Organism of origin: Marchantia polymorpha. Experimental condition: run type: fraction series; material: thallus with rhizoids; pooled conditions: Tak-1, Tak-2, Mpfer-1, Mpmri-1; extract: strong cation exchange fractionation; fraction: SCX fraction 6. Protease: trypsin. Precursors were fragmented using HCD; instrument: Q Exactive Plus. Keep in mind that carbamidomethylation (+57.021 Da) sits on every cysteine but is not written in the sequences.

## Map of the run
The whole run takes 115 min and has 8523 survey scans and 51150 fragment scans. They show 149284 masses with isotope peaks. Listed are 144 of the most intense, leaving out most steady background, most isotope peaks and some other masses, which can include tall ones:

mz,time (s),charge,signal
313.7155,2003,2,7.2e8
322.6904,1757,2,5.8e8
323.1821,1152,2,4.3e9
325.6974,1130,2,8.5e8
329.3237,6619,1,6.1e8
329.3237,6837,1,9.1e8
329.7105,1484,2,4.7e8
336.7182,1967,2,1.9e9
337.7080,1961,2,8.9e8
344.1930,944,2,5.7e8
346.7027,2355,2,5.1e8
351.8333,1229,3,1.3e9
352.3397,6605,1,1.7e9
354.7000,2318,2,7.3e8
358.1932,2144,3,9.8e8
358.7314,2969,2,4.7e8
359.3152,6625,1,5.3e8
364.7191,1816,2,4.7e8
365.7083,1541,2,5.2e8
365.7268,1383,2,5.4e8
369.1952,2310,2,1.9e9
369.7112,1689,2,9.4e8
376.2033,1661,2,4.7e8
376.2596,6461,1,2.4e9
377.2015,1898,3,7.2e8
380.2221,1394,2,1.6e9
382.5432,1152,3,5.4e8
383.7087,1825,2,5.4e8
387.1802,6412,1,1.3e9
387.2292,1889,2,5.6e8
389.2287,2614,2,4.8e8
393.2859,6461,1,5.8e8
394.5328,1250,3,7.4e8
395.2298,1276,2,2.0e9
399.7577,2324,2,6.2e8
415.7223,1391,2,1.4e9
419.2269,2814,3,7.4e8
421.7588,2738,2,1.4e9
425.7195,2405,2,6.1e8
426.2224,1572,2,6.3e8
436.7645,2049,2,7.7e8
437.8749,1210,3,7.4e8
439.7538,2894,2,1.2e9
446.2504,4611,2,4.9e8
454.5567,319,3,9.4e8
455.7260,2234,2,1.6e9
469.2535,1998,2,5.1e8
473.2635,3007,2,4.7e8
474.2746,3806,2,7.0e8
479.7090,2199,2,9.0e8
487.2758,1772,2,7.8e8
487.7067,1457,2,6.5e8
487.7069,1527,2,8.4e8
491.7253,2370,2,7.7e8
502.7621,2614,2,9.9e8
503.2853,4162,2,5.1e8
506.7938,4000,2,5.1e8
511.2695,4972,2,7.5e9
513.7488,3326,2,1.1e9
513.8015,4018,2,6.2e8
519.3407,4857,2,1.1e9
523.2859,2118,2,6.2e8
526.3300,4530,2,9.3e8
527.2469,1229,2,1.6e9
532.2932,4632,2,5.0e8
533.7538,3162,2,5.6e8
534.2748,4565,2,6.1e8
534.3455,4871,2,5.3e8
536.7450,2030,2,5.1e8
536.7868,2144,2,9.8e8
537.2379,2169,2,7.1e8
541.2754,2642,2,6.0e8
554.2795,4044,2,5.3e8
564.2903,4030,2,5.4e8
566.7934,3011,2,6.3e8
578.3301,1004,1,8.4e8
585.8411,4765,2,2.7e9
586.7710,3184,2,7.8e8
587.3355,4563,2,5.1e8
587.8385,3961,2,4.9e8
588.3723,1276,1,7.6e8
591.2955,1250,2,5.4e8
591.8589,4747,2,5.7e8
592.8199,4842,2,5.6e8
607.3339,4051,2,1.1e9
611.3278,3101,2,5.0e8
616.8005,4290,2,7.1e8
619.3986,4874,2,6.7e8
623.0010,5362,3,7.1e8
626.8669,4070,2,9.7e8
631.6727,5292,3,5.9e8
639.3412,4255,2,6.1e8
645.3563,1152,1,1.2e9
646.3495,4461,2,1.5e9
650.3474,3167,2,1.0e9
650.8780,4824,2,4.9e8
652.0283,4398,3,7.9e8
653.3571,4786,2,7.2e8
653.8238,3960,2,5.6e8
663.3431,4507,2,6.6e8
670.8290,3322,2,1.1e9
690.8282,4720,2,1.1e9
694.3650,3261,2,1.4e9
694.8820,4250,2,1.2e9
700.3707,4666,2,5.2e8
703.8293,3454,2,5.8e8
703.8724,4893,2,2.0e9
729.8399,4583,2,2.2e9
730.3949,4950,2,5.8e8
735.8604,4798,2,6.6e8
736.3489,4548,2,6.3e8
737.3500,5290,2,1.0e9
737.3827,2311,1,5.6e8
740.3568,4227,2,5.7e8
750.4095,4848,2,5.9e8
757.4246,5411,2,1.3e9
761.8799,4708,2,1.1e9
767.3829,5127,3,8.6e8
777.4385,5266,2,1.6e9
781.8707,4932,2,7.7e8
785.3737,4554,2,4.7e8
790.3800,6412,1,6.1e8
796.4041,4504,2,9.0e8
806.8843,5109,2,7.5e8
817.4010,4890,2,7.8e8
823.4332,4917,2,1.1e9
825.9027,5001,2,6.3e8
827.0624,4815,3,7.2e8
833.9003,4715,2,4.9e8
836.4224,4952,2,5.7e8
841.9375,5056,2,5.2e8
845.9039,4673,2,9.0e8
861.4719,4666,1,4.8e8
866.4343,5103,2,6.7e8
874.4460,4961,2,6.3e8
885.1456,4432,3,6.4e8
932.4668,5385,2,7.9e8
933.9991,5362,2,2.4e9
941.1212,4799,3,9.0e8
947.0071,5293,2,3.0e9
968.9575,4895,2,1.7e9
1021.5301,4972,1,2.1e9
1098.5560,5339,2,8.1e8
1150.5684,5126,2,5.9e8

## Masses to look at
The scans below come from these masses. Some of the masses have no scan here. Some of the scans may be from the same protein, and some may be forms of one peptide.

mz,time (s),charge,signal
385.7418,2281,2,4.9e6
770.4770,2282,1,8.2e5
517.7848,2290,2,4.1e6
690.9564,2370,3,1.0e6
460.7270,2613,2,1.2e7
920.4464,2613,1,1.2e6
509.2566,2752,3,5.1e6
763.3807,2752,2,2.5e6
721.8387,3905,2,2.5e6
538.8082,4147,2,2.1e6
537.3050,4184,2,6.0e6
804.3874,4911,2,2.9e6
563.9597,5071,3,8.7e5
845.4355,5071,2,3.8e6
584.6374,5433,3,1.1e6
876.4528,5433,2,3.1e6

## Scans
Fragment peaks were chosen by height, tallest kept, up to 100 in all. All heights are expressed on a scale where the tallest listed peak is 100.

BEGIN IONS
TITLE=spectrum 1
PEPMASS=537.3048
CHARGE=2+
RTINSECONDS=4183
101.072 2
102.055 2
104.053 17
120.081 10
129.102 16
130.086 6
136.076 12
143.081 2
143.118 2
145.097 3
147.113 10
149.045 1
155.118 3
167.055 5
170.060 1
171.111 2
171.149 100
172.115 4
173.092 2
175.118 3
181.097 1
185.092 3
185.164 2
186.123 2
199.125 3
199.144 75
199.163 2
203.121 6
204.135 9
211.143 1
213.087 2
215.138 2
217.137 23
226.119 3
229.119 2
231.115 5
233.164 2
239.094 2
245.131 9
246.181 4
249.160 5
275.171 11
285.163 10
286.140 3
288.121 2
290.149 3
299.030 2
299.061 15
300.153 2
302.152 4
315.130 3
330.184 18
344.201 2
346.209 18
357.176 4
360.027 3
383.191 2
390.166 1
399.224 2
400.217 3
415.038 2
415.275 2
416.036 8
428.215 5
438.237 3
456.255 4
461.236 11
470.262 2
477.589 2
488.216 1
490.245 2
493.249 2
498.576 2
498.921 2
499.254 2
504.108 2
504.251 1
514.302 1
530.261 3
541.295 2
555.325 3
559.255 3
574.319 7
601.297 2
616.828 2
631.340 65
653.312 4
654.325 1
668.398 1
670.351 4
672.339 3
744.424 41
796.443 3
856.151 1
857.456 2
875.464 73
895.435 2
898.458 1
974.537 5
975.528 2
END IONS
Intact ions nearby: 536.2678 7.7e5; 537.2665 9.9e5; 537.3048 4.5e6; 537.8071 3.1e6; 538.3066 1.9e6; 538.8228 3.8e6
Suggested sequence: VVMLGLDAAGK
Match confidence: 99%
From: ARID domain-containing protein (AXG93_1962s1690, A0A176WG42)
Peak annotations: a2 (171.149); b2 (199.144); y9 (875.464); y7 (631.340); y8 (744.424); int. ML-CO (217.137); b3 (330.184); y4 (346.209); imm. M (104.053); y1-H2O (129.102); y3 (275.171); y5 (461.236); y1 (147.113); int. ML (245.131); y2 (204.135); y6 (574.319); int. VM-CO (203.121); y1-NH3 (130.086); y10 (974.537); int. VM (231.115); int. MLG (302.152); int. GLDA (357.176); int. DAAG (315.130); int. GLD (286.140); y9^2 (438.237); int. VML (344.201); y2-H2O (186.123); int. LG-CO (143.118); int. LD (229.119); int. AA (143.081); int. LG (171.111); int. LDA (300.153); y9-H2O (857.456); int. LGLD (399.224)

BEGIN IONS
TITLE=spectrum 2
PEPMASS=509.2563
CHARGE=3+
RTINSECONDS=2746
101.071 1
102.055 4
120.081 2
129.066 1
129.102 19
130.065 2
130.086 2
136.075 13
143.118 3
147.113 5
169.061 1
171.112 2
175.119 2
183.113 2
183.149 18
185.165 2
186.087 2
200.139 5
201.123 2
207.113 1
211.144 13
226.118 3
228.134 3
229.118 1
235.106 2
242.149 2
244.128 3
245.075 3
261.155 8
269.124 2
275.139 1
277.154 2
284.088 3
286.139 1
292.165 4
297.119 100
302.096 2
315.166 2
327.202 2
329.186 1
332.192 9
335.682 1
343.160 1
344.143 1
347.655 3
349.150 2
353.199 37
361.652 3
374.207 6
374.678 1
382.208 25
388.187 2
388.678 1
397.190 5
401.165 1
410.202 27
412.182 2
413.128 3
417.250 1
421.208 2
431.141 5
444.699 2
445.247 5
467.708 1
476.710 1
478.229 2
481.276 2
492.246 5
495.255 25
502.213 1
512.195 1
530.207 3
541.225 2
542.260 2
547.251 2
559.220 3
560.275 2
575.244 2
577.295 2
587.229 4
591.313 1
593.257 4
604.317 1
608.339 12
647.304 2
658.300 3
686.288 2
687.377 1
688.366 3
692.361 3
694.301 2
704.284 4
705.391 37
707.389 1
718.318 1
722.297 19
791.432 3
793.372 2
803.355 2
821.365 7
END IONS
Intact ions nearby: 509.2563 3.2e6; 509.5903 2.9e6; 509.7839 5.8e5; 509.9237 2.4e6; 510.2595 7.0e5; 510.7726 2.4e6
Suggested sequence: YKEGDEVPLYANK
Match confidence: 99%
From: Transmembrane 9 superfamily member (AXG93_4343s1660, A0A176VWY3)
Peak annotations: y6^2 (353.199); y6 (705.391); y4 (495.255); b6 (722.297); y1-H2O (129.102); imm. Y (136.075); y5 (608.339); y3 (332.192); y2 (261.155); b7 (821.365); int. PLY (374.207); y1 (147.113); int. PLYA (445.247); int. EGDE (431.141); b2 (292.165); imm. E (102.055); b5 (593.257); b6-H2O (704.284); y2-NH3 (244.128); y6-NH3 (688.366); int. EGD-H2O (284.088); b6^2 (361.652); int. EGD (302.096); y1-NH3 (130.086); b4 (478.229); a7 (793.372); b5-H2O (575.244); b3 (421.208); int. YAN (349.150); b7-H2O (803.355); y3-NH3 (315.166); a6 (694.301); y5-NH3 (591.313); int. GDEV (401.165); int. DEV (344.143); b2-NH3 (275.139)

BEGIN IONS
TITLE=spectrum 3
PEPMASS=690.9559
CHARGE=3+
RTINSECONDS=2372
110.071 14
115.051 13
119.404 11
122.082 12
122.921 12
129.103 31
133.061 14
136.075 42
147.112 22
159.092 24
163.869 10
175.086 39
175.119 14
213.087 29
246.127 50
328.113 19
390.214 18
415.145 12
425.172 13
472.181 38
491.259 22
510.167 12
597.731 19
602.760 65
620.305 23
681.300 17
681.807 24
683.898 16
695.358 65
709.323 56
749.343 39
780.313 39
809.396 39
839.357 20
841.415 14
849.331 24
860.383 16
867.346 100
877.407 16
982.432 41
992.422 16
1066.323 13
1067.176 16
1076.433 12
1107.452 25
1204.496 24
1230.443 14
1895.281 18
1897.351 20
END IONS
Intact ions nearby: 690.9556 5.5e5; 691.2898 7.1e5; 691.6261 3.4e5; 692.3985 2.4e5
Suggested sequence: YSRDEESPDDQEETGWK
Match confidence: 99%
From: Transmembrane 9 superfamily member (AXG93_4343s1660, A0A176VWY3)
Peak annotations: b7 (867.346); y10^2 (602.760); imm. Y (136.075); y6 (749.343); b6 (780.313); y1-H2O (129.103); int. PD (213.087); y9 (1107.452); y10 (1204.496); imm. W (159.092); b7-H2O (849.331); y5 (620.305); y1 (147.112); y4 (491.259); a7 (839.357); int. PDD (328.113); b10^2 (597.731); y3 (390.214); y7-NH3 (860.383); y8 (992.422); y7 (877.407); b7-H2O^2 (425.172); int. SPDD (415.145)

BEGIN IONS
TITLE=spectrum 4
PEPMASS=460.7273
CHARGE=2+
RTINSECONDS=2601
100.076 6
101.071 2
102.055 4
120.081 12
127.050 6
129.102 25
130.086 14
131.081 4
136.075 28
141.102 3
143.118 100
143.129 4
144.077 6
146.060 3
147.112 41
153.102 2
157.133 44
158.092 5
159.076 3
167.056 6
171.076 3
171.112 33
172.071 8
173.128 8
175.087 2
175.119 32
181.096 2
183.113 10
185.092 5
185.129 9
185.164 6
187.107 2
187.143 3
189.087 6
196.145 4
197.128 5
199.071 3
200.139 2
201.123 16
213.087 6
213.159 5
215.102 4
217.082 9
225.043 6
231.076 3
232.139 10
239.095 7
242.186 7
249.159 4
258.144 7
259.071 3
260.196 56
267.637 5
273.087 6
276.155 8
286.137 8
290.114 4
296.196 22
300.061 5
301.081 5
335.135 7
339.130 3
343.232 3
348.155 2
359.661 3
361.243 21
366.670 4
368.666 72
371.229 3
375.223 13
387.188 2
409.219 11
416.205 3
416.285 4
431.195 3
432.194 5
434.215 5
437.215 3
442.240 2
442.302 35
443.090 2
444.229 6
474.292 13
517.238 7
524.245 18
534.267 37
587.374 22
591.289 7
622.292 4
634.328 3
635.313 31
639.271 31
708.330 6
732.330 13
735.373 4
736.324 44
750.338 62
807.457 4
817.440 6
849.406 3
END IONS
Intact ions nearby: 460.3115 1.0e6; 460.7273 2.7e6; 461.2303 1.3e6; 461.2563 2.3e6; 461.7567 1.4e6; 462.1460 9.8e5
Suggested sequence: AVDTPFDR
Match confidence: 99%
From: Transmembrane 9 superfamily member (AXG93_4343s1660, A0A176VWY3)
Peak annotations: a2 (143.118); y6 (750.338); y4 (534.267); b2 (171.112); y1 (175.119); y5 (635.313); y6-H2O (732.330); imm. F (120.081); b3 (286.137); y4-NH3 (517.238); a3 (258.144); y1-NH3 (158.092); y4^2 (267.637); y6-H2O^2 (366.670); y3 (437.215); y7-H2O^2 (416.205); y7 (849.406); b2-H2O (153.102); b4 (387.188)
Probable second peptide in the scan: NGYLVVEK, 2+, precursor 461.26. Ions: y1 (147.112); b2 (172.071); y2 (276.155); b3 (335.135); y3 (375.223); y4 (474.292); y5 (587.374); y7 (807.457)

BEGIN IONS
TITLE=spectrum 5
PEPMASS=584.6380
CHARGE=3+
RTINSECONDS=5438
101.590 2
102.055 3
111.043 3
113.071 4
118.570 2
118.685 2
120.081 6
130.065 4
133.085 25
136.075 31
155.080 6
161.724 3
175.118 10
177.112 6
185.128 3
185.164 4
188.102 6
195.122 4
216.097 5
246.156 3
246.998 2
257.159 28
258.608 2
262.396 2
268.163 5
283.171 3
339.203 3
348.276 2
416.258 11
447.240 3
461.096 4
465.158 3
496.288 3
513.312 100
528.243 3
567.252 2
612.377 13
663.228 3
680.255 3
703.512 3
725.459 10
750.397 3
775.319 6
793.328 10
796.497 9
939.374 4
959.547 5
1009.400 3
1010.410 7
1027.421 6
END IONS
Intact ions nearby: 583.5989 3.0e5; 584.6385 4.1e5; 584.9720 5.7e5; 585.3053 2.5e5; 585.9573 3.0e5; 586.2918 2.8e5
Suggested sequence: NTDGYEIYALVPGLAR
Match confidence: 99%
From: ARID domain-containing protein (AXG93_1962s1690, A0A176WG42)
Peak annotations: y5 (513.312); imm. Y (136.075); y5^2 (257.159); y6 (612.377); y4 (416.258); y1 (175.118); y7 (725.459); b7 (793.328); y8 (796.497); b9-NH3 (1010.410); b9 (1027.421); a2 (188.102); b7-H2O (775.319); int. PG (155.080); int. PGL (268.163); y9 (959.547); b2 (216.097); b8-NH3 (939.374); int. DGYE (465.158); b6 (680.255); b6-NH3 (663.228); y5-NH3 (496.288); b9-H2O (1009.400); int. AL (185.128); imm. E (102.055); y2 (246.156)

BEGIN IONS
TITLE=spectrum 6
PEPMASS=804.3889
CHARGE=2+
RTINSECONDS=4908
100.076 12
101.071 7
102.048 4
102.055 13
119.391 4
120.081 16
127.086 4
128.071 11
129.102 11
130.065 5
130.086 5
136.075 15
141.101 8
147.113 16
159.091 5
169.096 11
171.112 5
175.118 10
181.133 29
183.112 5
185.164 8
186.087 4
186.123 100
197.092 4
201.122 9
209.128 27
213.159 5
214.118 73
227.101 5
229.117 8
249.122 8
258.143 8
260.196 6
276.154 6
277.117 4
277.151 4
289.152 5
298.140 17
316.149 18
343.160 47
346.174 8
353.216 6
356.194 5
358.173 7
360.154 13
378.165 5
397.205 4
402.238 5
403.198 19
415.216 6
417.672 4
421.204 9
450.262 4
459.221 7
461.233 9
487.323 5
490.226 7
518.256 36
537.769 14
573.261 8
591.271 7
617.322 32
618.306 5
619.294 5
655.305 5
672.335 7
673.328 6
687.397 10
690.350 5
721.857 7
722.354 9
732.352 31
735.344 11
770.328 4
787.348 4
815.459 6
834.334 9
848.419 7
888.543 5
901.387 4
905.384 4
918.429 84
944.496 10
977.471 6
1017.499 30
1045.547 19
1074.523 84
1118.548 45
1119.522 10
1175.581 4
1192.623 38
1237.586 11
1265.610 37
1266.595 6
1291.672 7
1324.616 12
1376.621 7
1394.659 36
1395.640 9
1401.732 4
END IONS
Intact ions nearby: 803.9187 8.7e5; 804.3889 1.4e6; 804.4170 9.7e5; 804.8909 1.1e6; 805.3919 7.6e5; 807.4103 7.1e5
Suggested sequence: NVEFTVWDVGGQEK
Match confidence: 99%
From: ARID domain-containing protein (AXG93_1962s1690, A0A176WG42)
Peak annotations: a2 (186.123); y8 (918.429); b2 (214.118); b3 (343.160); y10 (1118.548); y11 (1265.610); y12 (1394.659); y5 (518.256); y6 (617.322); y7 (732.352); y9 (1017.499); imm. F (120.081); y1 (147.113); imm. E (102.055); int. EFT-H2O (360.154); y1-H2O (129.102); y4 (461.233); int. TV (201.122); int. FT (249.122); int. VE (229.117); y2-H2O (258.143); b5-H2O (573.261); imm. Q (101.071); b4 (490.226); b6-H2O (672.335); b5 (591.271); y2 (276.154); b6 (690.350); imm. W (159.091); int. EFT (378.165); y1-NH3 (130.086); int. TV-H2O (183.112); b2-NH3 (197.092); int. GQ (186.087); int. EF (277.117)

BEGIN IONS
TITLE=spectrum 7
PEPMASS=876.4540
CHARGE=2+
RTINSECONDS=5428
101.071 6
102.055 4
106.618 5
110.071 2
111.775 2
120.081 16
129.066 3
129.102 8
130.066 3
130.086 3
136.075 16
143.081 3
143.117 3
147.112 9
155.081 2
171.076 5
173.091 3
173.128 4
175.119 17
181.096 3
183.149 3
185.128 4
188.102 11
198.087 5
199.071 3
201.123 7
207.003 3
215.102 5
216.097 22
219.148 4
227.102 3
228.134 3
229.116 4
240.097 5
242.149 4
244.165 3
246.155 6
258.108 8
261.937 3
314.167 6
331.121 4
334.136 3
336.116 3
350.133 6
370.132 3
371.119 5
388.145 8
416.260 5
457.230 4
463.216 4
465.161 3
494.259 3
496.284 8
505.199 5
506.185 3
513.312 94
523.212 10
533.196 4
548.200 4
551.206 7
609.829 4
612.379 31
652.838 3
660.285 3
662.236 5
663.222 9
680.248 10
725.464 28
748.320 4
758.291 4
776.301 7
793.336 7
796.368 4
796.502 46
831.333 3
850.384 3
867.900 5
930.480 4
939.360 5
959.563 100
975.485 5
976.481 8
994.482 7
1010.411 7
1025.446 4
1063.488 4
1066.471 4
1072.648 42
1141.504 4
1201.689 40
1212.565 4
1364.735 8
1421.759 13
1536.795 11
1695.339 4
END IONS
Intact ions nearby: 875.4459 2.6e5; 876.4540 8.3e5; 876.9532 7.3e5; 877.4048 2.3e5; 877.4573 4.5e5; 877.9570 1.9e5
The same neutral mass as scan 5, at another charge and at about the same time. Shared peaks include scan 5's y1, y2, y4, y5, y6, y7, y8 and y9.
Suggested sequence: NTDGYEIYALVPGLAR
Match confidence: 99%
From: ARID domain-containing protein (AXG93_1962s1690, A0A176WG42)
Peak annotations: y9 (959.563); y5 (513.312); y8 (796.502); y10 (1072.648); y11 (1201.689); y6 (612.379); y7 (725.464); b2 (216.097); y1 (175.119); imm. Y (136.075); y13 (1421.759); y14 (1536.795); a2 (188.102); a5 (523.212); b6 (680.248); b6-NH3 (663.222); b4 (388.145); y5-NH3 (496.284); b7-NH3 (776.301); b5 (551.206); b7 (793.336); b9-NH3 (1010.411); y2 (246.155); int. GYE (350.133); b2-H2O (198.087); b4-NH3 (371.119); y4 (416.260); b6-H2O (662.236); b8-NH3 (939.360); int. AL (185.128); b3 (331.121); int. GYEI (463.216); b5-H2O (533.196); imm. E (102.055); int. GLA (242.149); int. DGY (336.116); int. DGYE (465.161); b4-H2O (370.132); b2-NH3 (199.071); int. PG (155.081)

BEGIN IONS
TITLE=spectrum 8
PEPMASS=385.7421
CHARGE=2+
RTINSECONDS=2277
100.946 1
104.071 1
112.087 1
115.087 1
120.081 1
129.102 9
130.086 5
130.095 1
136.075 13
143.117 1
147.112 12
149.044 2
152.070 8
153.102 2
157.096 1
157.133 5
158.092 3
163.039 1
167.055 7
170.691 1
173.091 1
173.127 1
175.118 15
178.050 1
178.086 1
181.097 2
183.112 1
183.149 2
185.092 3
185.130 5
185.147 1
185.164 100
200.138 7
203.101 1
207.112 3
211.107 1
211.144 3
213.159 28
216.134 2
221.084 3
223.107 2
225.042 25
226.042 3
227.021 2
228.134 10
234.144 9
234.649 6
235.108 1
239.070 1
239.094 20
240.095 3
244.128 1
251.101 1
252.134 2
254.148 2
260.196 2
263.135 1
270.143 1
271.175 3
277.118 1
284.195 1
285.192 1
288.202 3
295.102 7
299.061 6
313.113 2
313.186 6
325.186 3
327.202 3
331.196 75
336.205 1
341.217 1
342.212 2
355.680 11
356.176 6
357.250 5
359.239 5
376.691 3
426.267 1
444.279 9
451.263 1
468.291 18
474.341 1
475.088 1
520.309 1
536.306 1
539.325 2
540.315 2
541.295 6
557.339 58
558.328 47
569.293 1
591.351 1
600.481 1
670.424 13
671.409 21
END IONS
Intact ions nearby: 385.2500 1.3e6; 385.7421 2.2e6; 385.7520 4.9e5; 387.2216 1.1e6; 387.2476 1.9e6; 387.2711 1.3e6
Suggested sequence: VINLPSK
Match confidence: 99%
From: ARID domain-containing protein (AXG93_1962s1690, A0A176WG42)
Peak annotations: a2 (185.164); y3 (331.196); y5 (558.328); b2 (213.159); y6 (671.409); y1 (147.112); int. IN (228.134); y2 (234.144); y4 (444.279); y1-H2O (129.102); int. IN-CO (200.138); y5-NH3 (541.295); y3-H2O (313.186); y1-NH3 (130.086); int. NLP (325.186); b3 (327.202); int. PS (185.092); int. LP (211.144); y5-H2O (540.315); y2-H2O (216.134); int. LP-CO (183.149); b5-NH3 (520.309); int. PS-CO (157.096); y6^2 (336.205); y4-H2O (426.267); int. INL (341.217)

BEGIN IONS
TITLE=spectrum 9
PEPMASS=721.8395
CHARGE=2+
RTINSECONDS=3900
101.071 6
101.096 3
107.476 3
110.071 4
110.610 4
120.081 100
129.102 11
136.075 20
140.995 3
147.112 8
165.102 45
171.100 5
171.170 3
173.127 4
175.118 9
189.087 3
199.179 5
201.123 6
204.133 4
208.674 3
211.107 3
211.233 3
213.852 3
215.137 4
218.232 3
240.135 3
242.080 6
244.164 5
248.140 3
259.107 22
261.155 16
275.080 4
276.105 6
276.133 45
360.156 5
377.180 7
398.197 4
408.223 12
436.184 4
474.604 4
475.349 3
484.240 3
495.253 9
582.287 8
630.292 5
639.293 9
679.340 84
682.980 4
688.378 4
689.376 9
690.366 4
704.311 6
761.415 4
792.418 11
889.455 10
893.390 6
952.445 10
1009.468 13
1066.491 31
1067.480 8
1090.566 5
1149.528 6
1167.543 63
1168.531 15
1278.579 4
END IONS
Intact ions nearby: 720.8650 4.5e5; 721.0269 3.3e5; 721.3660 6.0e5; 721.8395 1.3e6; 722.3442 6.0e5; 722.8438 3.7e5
Suggested sequence: FQTGGCLPSSFGGK
Match confidence: 99%
From: ARID domain-containing protein (AXG93_1962s1690, A0A176WG42)
Peak annotations: imm. F (120.081); y7 (679.340); y12 (1167.543); b2 (276.133); y11 (1066.491); b2-NH3 (259.107); y3 (261.155); y10 (1009.468); y4 (408.223); y8 (792.418); y1-H2O (129.102); y9 (952.445); y5 (495.253); y13-H2O^2 (639.293); y6 (582.287); y1 (147.112); b3 (377.180); y12-H2O (1149.528); imm. Q (101.071); b3-NH3 (360.156); y13-NH3 (1278.579); int. GGC (275.080); y2 (204.133); a2 (248.140)

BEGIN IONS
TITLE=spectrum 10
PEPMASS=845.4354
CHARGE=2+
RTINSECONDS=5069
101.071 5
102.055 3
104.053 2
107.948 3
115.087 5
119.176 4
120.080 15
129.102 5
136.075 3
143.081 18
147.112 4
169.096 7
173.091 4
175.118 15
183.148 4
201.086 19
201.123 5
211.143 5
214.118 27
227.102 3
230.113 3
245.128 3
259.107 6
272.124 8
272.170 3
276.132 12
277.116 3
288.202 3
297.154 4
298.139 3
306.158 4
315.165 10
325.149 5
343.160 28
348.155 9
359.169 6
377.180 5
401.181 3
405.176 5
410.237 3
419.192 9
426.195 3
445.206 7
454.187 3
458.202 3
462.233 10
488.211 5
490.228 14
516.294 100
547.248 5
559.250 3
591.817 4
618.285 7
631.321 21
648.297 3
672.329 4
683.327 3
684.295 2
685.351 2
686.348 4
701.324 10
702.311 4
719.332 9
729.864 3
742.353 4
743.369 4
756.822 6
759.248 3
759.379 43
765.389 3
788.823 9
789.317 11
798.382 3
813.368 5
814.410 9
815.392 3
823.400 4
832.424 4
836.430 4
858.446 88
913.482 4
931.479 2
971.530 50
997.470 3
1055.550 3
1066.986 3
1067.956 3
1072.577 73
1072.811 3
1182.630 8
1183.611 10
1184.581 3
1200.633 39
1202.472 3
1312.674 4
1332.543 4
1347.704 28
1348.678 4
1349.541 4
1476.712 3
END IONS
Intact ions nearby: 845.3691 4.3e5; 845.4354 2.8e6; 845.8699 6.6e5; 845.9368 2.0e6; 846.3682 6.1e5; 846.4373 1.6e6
Suggested sequence: AAAEFQTIVQDPLMR
Match confidence: 99%
From: ARID domain-containing protein (AXG93_1962s1690, A0A176WG42)
Peak annotations: y4 (516.294); y7 (858.446); y9 (1072.577); y8 (971.530); y6 (759.379); y10 (1200.633); b4 (343.160); y11 (1347.704); b3 (214.118); y5 (631.321); int. AE (201.086); b2 (143.081); y1 (175.118); imm. F (120.080); b5 (490.228); int. FQ (276.132); b7-H2O (701.324); y10-NH3 (1183.611); a4 (315.165); a5 (462.233); b8-H2O (814.410); b7 (719.332); int. AAEF (419.192); int. AEF (348.155); int. AAE (272.124); y10-H2O (1182.630); b6 (618.285); int. FQT-H2O (359.169); int. EF-H2O (259.107); int. EFQ (405.176); b4-H2O (325.149); int. FQT (377.180); a2 (115.087); imm. Q (101.071); int. PL (211.143); y6-NH3 (742.353); y10-H2O^2 (591.817); y2 (306.158); int. PL-CO (183.148); int. AE-CO (173.091); precursor-H2O^2 (836.430); b9-H2O (913.482); b7-NH3 (702.311); b8-NH3 (815.392); int. EF (277.116); y9-NH3 (1055.550); int. QT (230.113); y12-H2O^2 (729.864); y13-H2O^2 (765.389); imm. E (102.055); imm. M (104.053); b9 (931.479)

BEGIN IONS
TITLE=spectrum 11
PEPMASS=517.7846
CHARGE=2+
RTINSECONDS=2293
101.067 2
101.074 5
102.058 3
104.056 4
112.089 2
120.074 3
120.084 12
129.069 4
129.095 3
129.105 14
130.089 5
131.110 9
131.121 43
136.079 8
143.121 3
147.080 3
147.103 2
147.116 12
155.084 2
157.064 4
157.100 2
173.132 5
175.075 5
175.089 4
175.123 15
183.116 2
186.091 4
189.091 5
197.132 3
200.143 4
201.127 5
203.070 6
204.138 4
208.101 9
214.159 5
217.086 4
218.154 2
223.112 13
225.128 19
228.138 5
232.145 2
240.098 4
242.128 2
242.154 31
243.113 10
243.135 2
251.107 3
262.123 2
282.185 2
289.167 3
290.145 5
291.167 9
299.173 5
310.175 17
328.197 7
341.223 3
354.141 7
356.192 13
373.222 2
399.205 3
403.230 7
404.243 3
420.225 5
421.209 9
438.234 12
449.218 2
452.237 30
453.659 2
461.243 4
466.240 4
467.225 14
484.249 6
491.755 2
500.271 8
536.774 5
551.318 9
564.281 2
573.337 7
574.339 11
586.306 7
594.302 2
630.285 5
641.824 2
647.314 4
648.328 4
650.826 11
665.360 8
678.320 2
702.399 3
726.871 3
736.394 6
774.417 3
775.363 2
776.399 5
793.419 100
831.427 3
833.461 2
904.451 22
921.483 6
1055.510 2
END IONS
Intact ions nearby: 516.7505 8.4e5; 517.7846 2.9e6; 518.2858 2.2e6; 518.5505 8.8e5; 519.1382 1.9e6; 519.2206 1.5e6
Suggested sequence: LQGANLQYK
Match confidence: 99%
From: Large ribosomal subunit protein bL28c (AXG93_2651s1160, A0A176WLG6)
Peak annotations: y7 (793.419); y8-NH3 (904.451); y2 (310.175); b5-NH3 (467.225); int. NLQ (356.192); y3 (438.234); y3-NH3 (421.209); y4 (551.318); y5 (665.360); y6 (736.394); y8 (921.483); b5 (484.249); b3 (299.173); y7-NH3 (776.399); y3-H2O (420.225); y8^2 (461.243); y5-NH3 (648.328); b5-H2O (466.240)

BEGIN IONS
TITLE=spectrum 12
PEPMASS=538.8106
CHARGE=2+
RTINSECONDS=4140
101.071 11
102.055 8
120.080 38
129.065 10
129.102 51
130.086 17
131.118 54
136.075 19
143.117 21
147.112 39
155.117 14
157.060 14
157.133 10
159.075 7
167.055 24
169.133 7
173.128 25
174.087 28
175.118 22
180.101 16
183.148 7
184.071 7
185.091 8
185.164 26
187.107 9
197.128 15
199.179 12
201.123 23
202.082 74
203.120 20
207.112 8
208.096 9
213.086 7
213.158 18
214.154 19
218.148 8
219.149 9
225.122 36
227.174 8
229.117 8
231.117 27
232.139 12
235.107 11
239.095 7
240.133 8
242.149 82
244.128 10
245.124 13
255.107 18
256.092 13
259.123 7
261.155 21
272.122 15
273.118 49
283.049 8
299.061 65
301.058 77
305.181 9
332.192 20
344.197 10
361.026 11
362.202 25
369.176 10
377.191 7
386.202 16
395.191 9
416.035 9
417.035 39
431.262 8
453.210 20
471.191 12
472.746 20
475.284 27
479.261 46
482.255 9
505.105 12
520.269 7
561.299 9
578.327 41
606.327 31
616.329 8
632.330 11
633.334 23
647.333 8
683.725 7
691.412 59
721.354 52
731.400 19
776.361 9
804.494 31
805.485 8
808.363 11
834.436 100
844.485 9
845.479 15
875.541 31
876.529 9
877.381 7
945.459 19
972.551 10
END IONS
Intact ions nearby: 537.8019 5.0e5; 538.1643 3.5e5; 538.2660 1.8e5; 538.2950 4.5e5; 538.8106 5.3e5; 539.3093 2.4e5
Suggested sequence: NSAILVFANK
Match confidence: 99%
From: ARID domain-containing protein (AXG93_1962s1690, A0A176WG42)
Peak annotations: b2 (202.082); y6 (691.412); y1-H2O (129.102); b3 (273.118); y4 (479.261); y5 (578.327); y1 (147.112); imm. F (120.080); y7 (804.494); a2 (174.087); y2 (261.155); y3 (332.192); b3-H2O (255.107); y1-NH3 (130.086); b4 (386.202); a3 (245.124); b3-NH3 (256.092); b4-NH3 (369.176); y2-NH3 (244.128); b5-NH3 (482.255); y5-NH3 (561.299); int. LVFA (431.262); b2-H2O (184.071)

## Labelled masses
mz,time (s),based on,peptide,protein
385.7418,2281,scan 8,VINLPSK,ARID domain-containing protein (A0A176WG42)
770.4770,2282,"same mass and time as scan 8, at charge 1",VINLPSK,ARID domain-containing protein (A0A176WG42)
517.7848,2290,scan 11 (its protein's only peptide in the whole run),LQGANLQYK,Large ribosomal subunit protein bL28c (A0A176WLG6) (rests on one peptide)
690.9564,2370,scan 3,YSRDEESPDDQEETGWK,Transmembrane 9 superfamily member (A0A176VWY3)
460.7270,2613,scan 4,AVDTPFDR,Transmembrane 9 superfamily member (A0A176VWY3)
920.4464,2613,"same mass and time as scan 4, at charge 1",AVDTPFDR,Transmembrane 9 superfamily member (A0A176VWY3)
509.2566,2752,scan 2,YKEGDEVPLYANK,Transmembrane 9 superfamily member (A0A176VWY3)
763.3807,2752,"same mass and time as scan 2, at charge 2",YKEGDEVPLYANK,Transmembrane 9 superfamily member (A0A176VWY3)
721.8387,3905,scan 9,FQTGGCLPSSFGGK,ARID domain-containing protein (A0A176WG42)
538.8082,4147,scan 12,NSAILVFANK,ARID domain-containing protein (A0A176WG42)
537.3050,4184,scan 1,VVMLGLDAAGK,ARID domain-containing protein (A0A176WG42)
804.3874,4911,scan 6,NVEFTVWDVGGQEK,ARID domain-containing protein (A0A176WG42)
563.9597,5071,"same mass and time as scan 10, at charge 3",AAAEFQTIVQDPLMR,ARID domain-containing protein (A0A176WG42)
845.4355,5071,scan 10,AAAEFQTIVQDPLMR,ARID domain-containing protein (A0A176WG42)
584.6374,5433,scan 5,NTDGYEIYALVPGLAR,ARID domain-containing protein (A0A176WG42)
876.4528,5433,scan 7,NTDGYEIYALVPGLAR,ARID domain-containing protein (A0A176WG42)

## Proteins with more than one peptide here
- Scans 1, 5, 6, 7, 8, 9, 10 and 12: 7 peptides of ARID domain-containing protein (AXG93_1962s1690, A0A176WG42). These scans cover residues 288-301, 496-511, 545-551, 700-710, 740-753 and 783-807 of its 849 residues.
- Scans 2, 3 and 4: 3 peptides of Transmembrane 9 superfamily member (AXG93_4343s1660, A0A176VWY3). These scans cover residues 34-46, 199-206 and 257-273 of its 588 residues.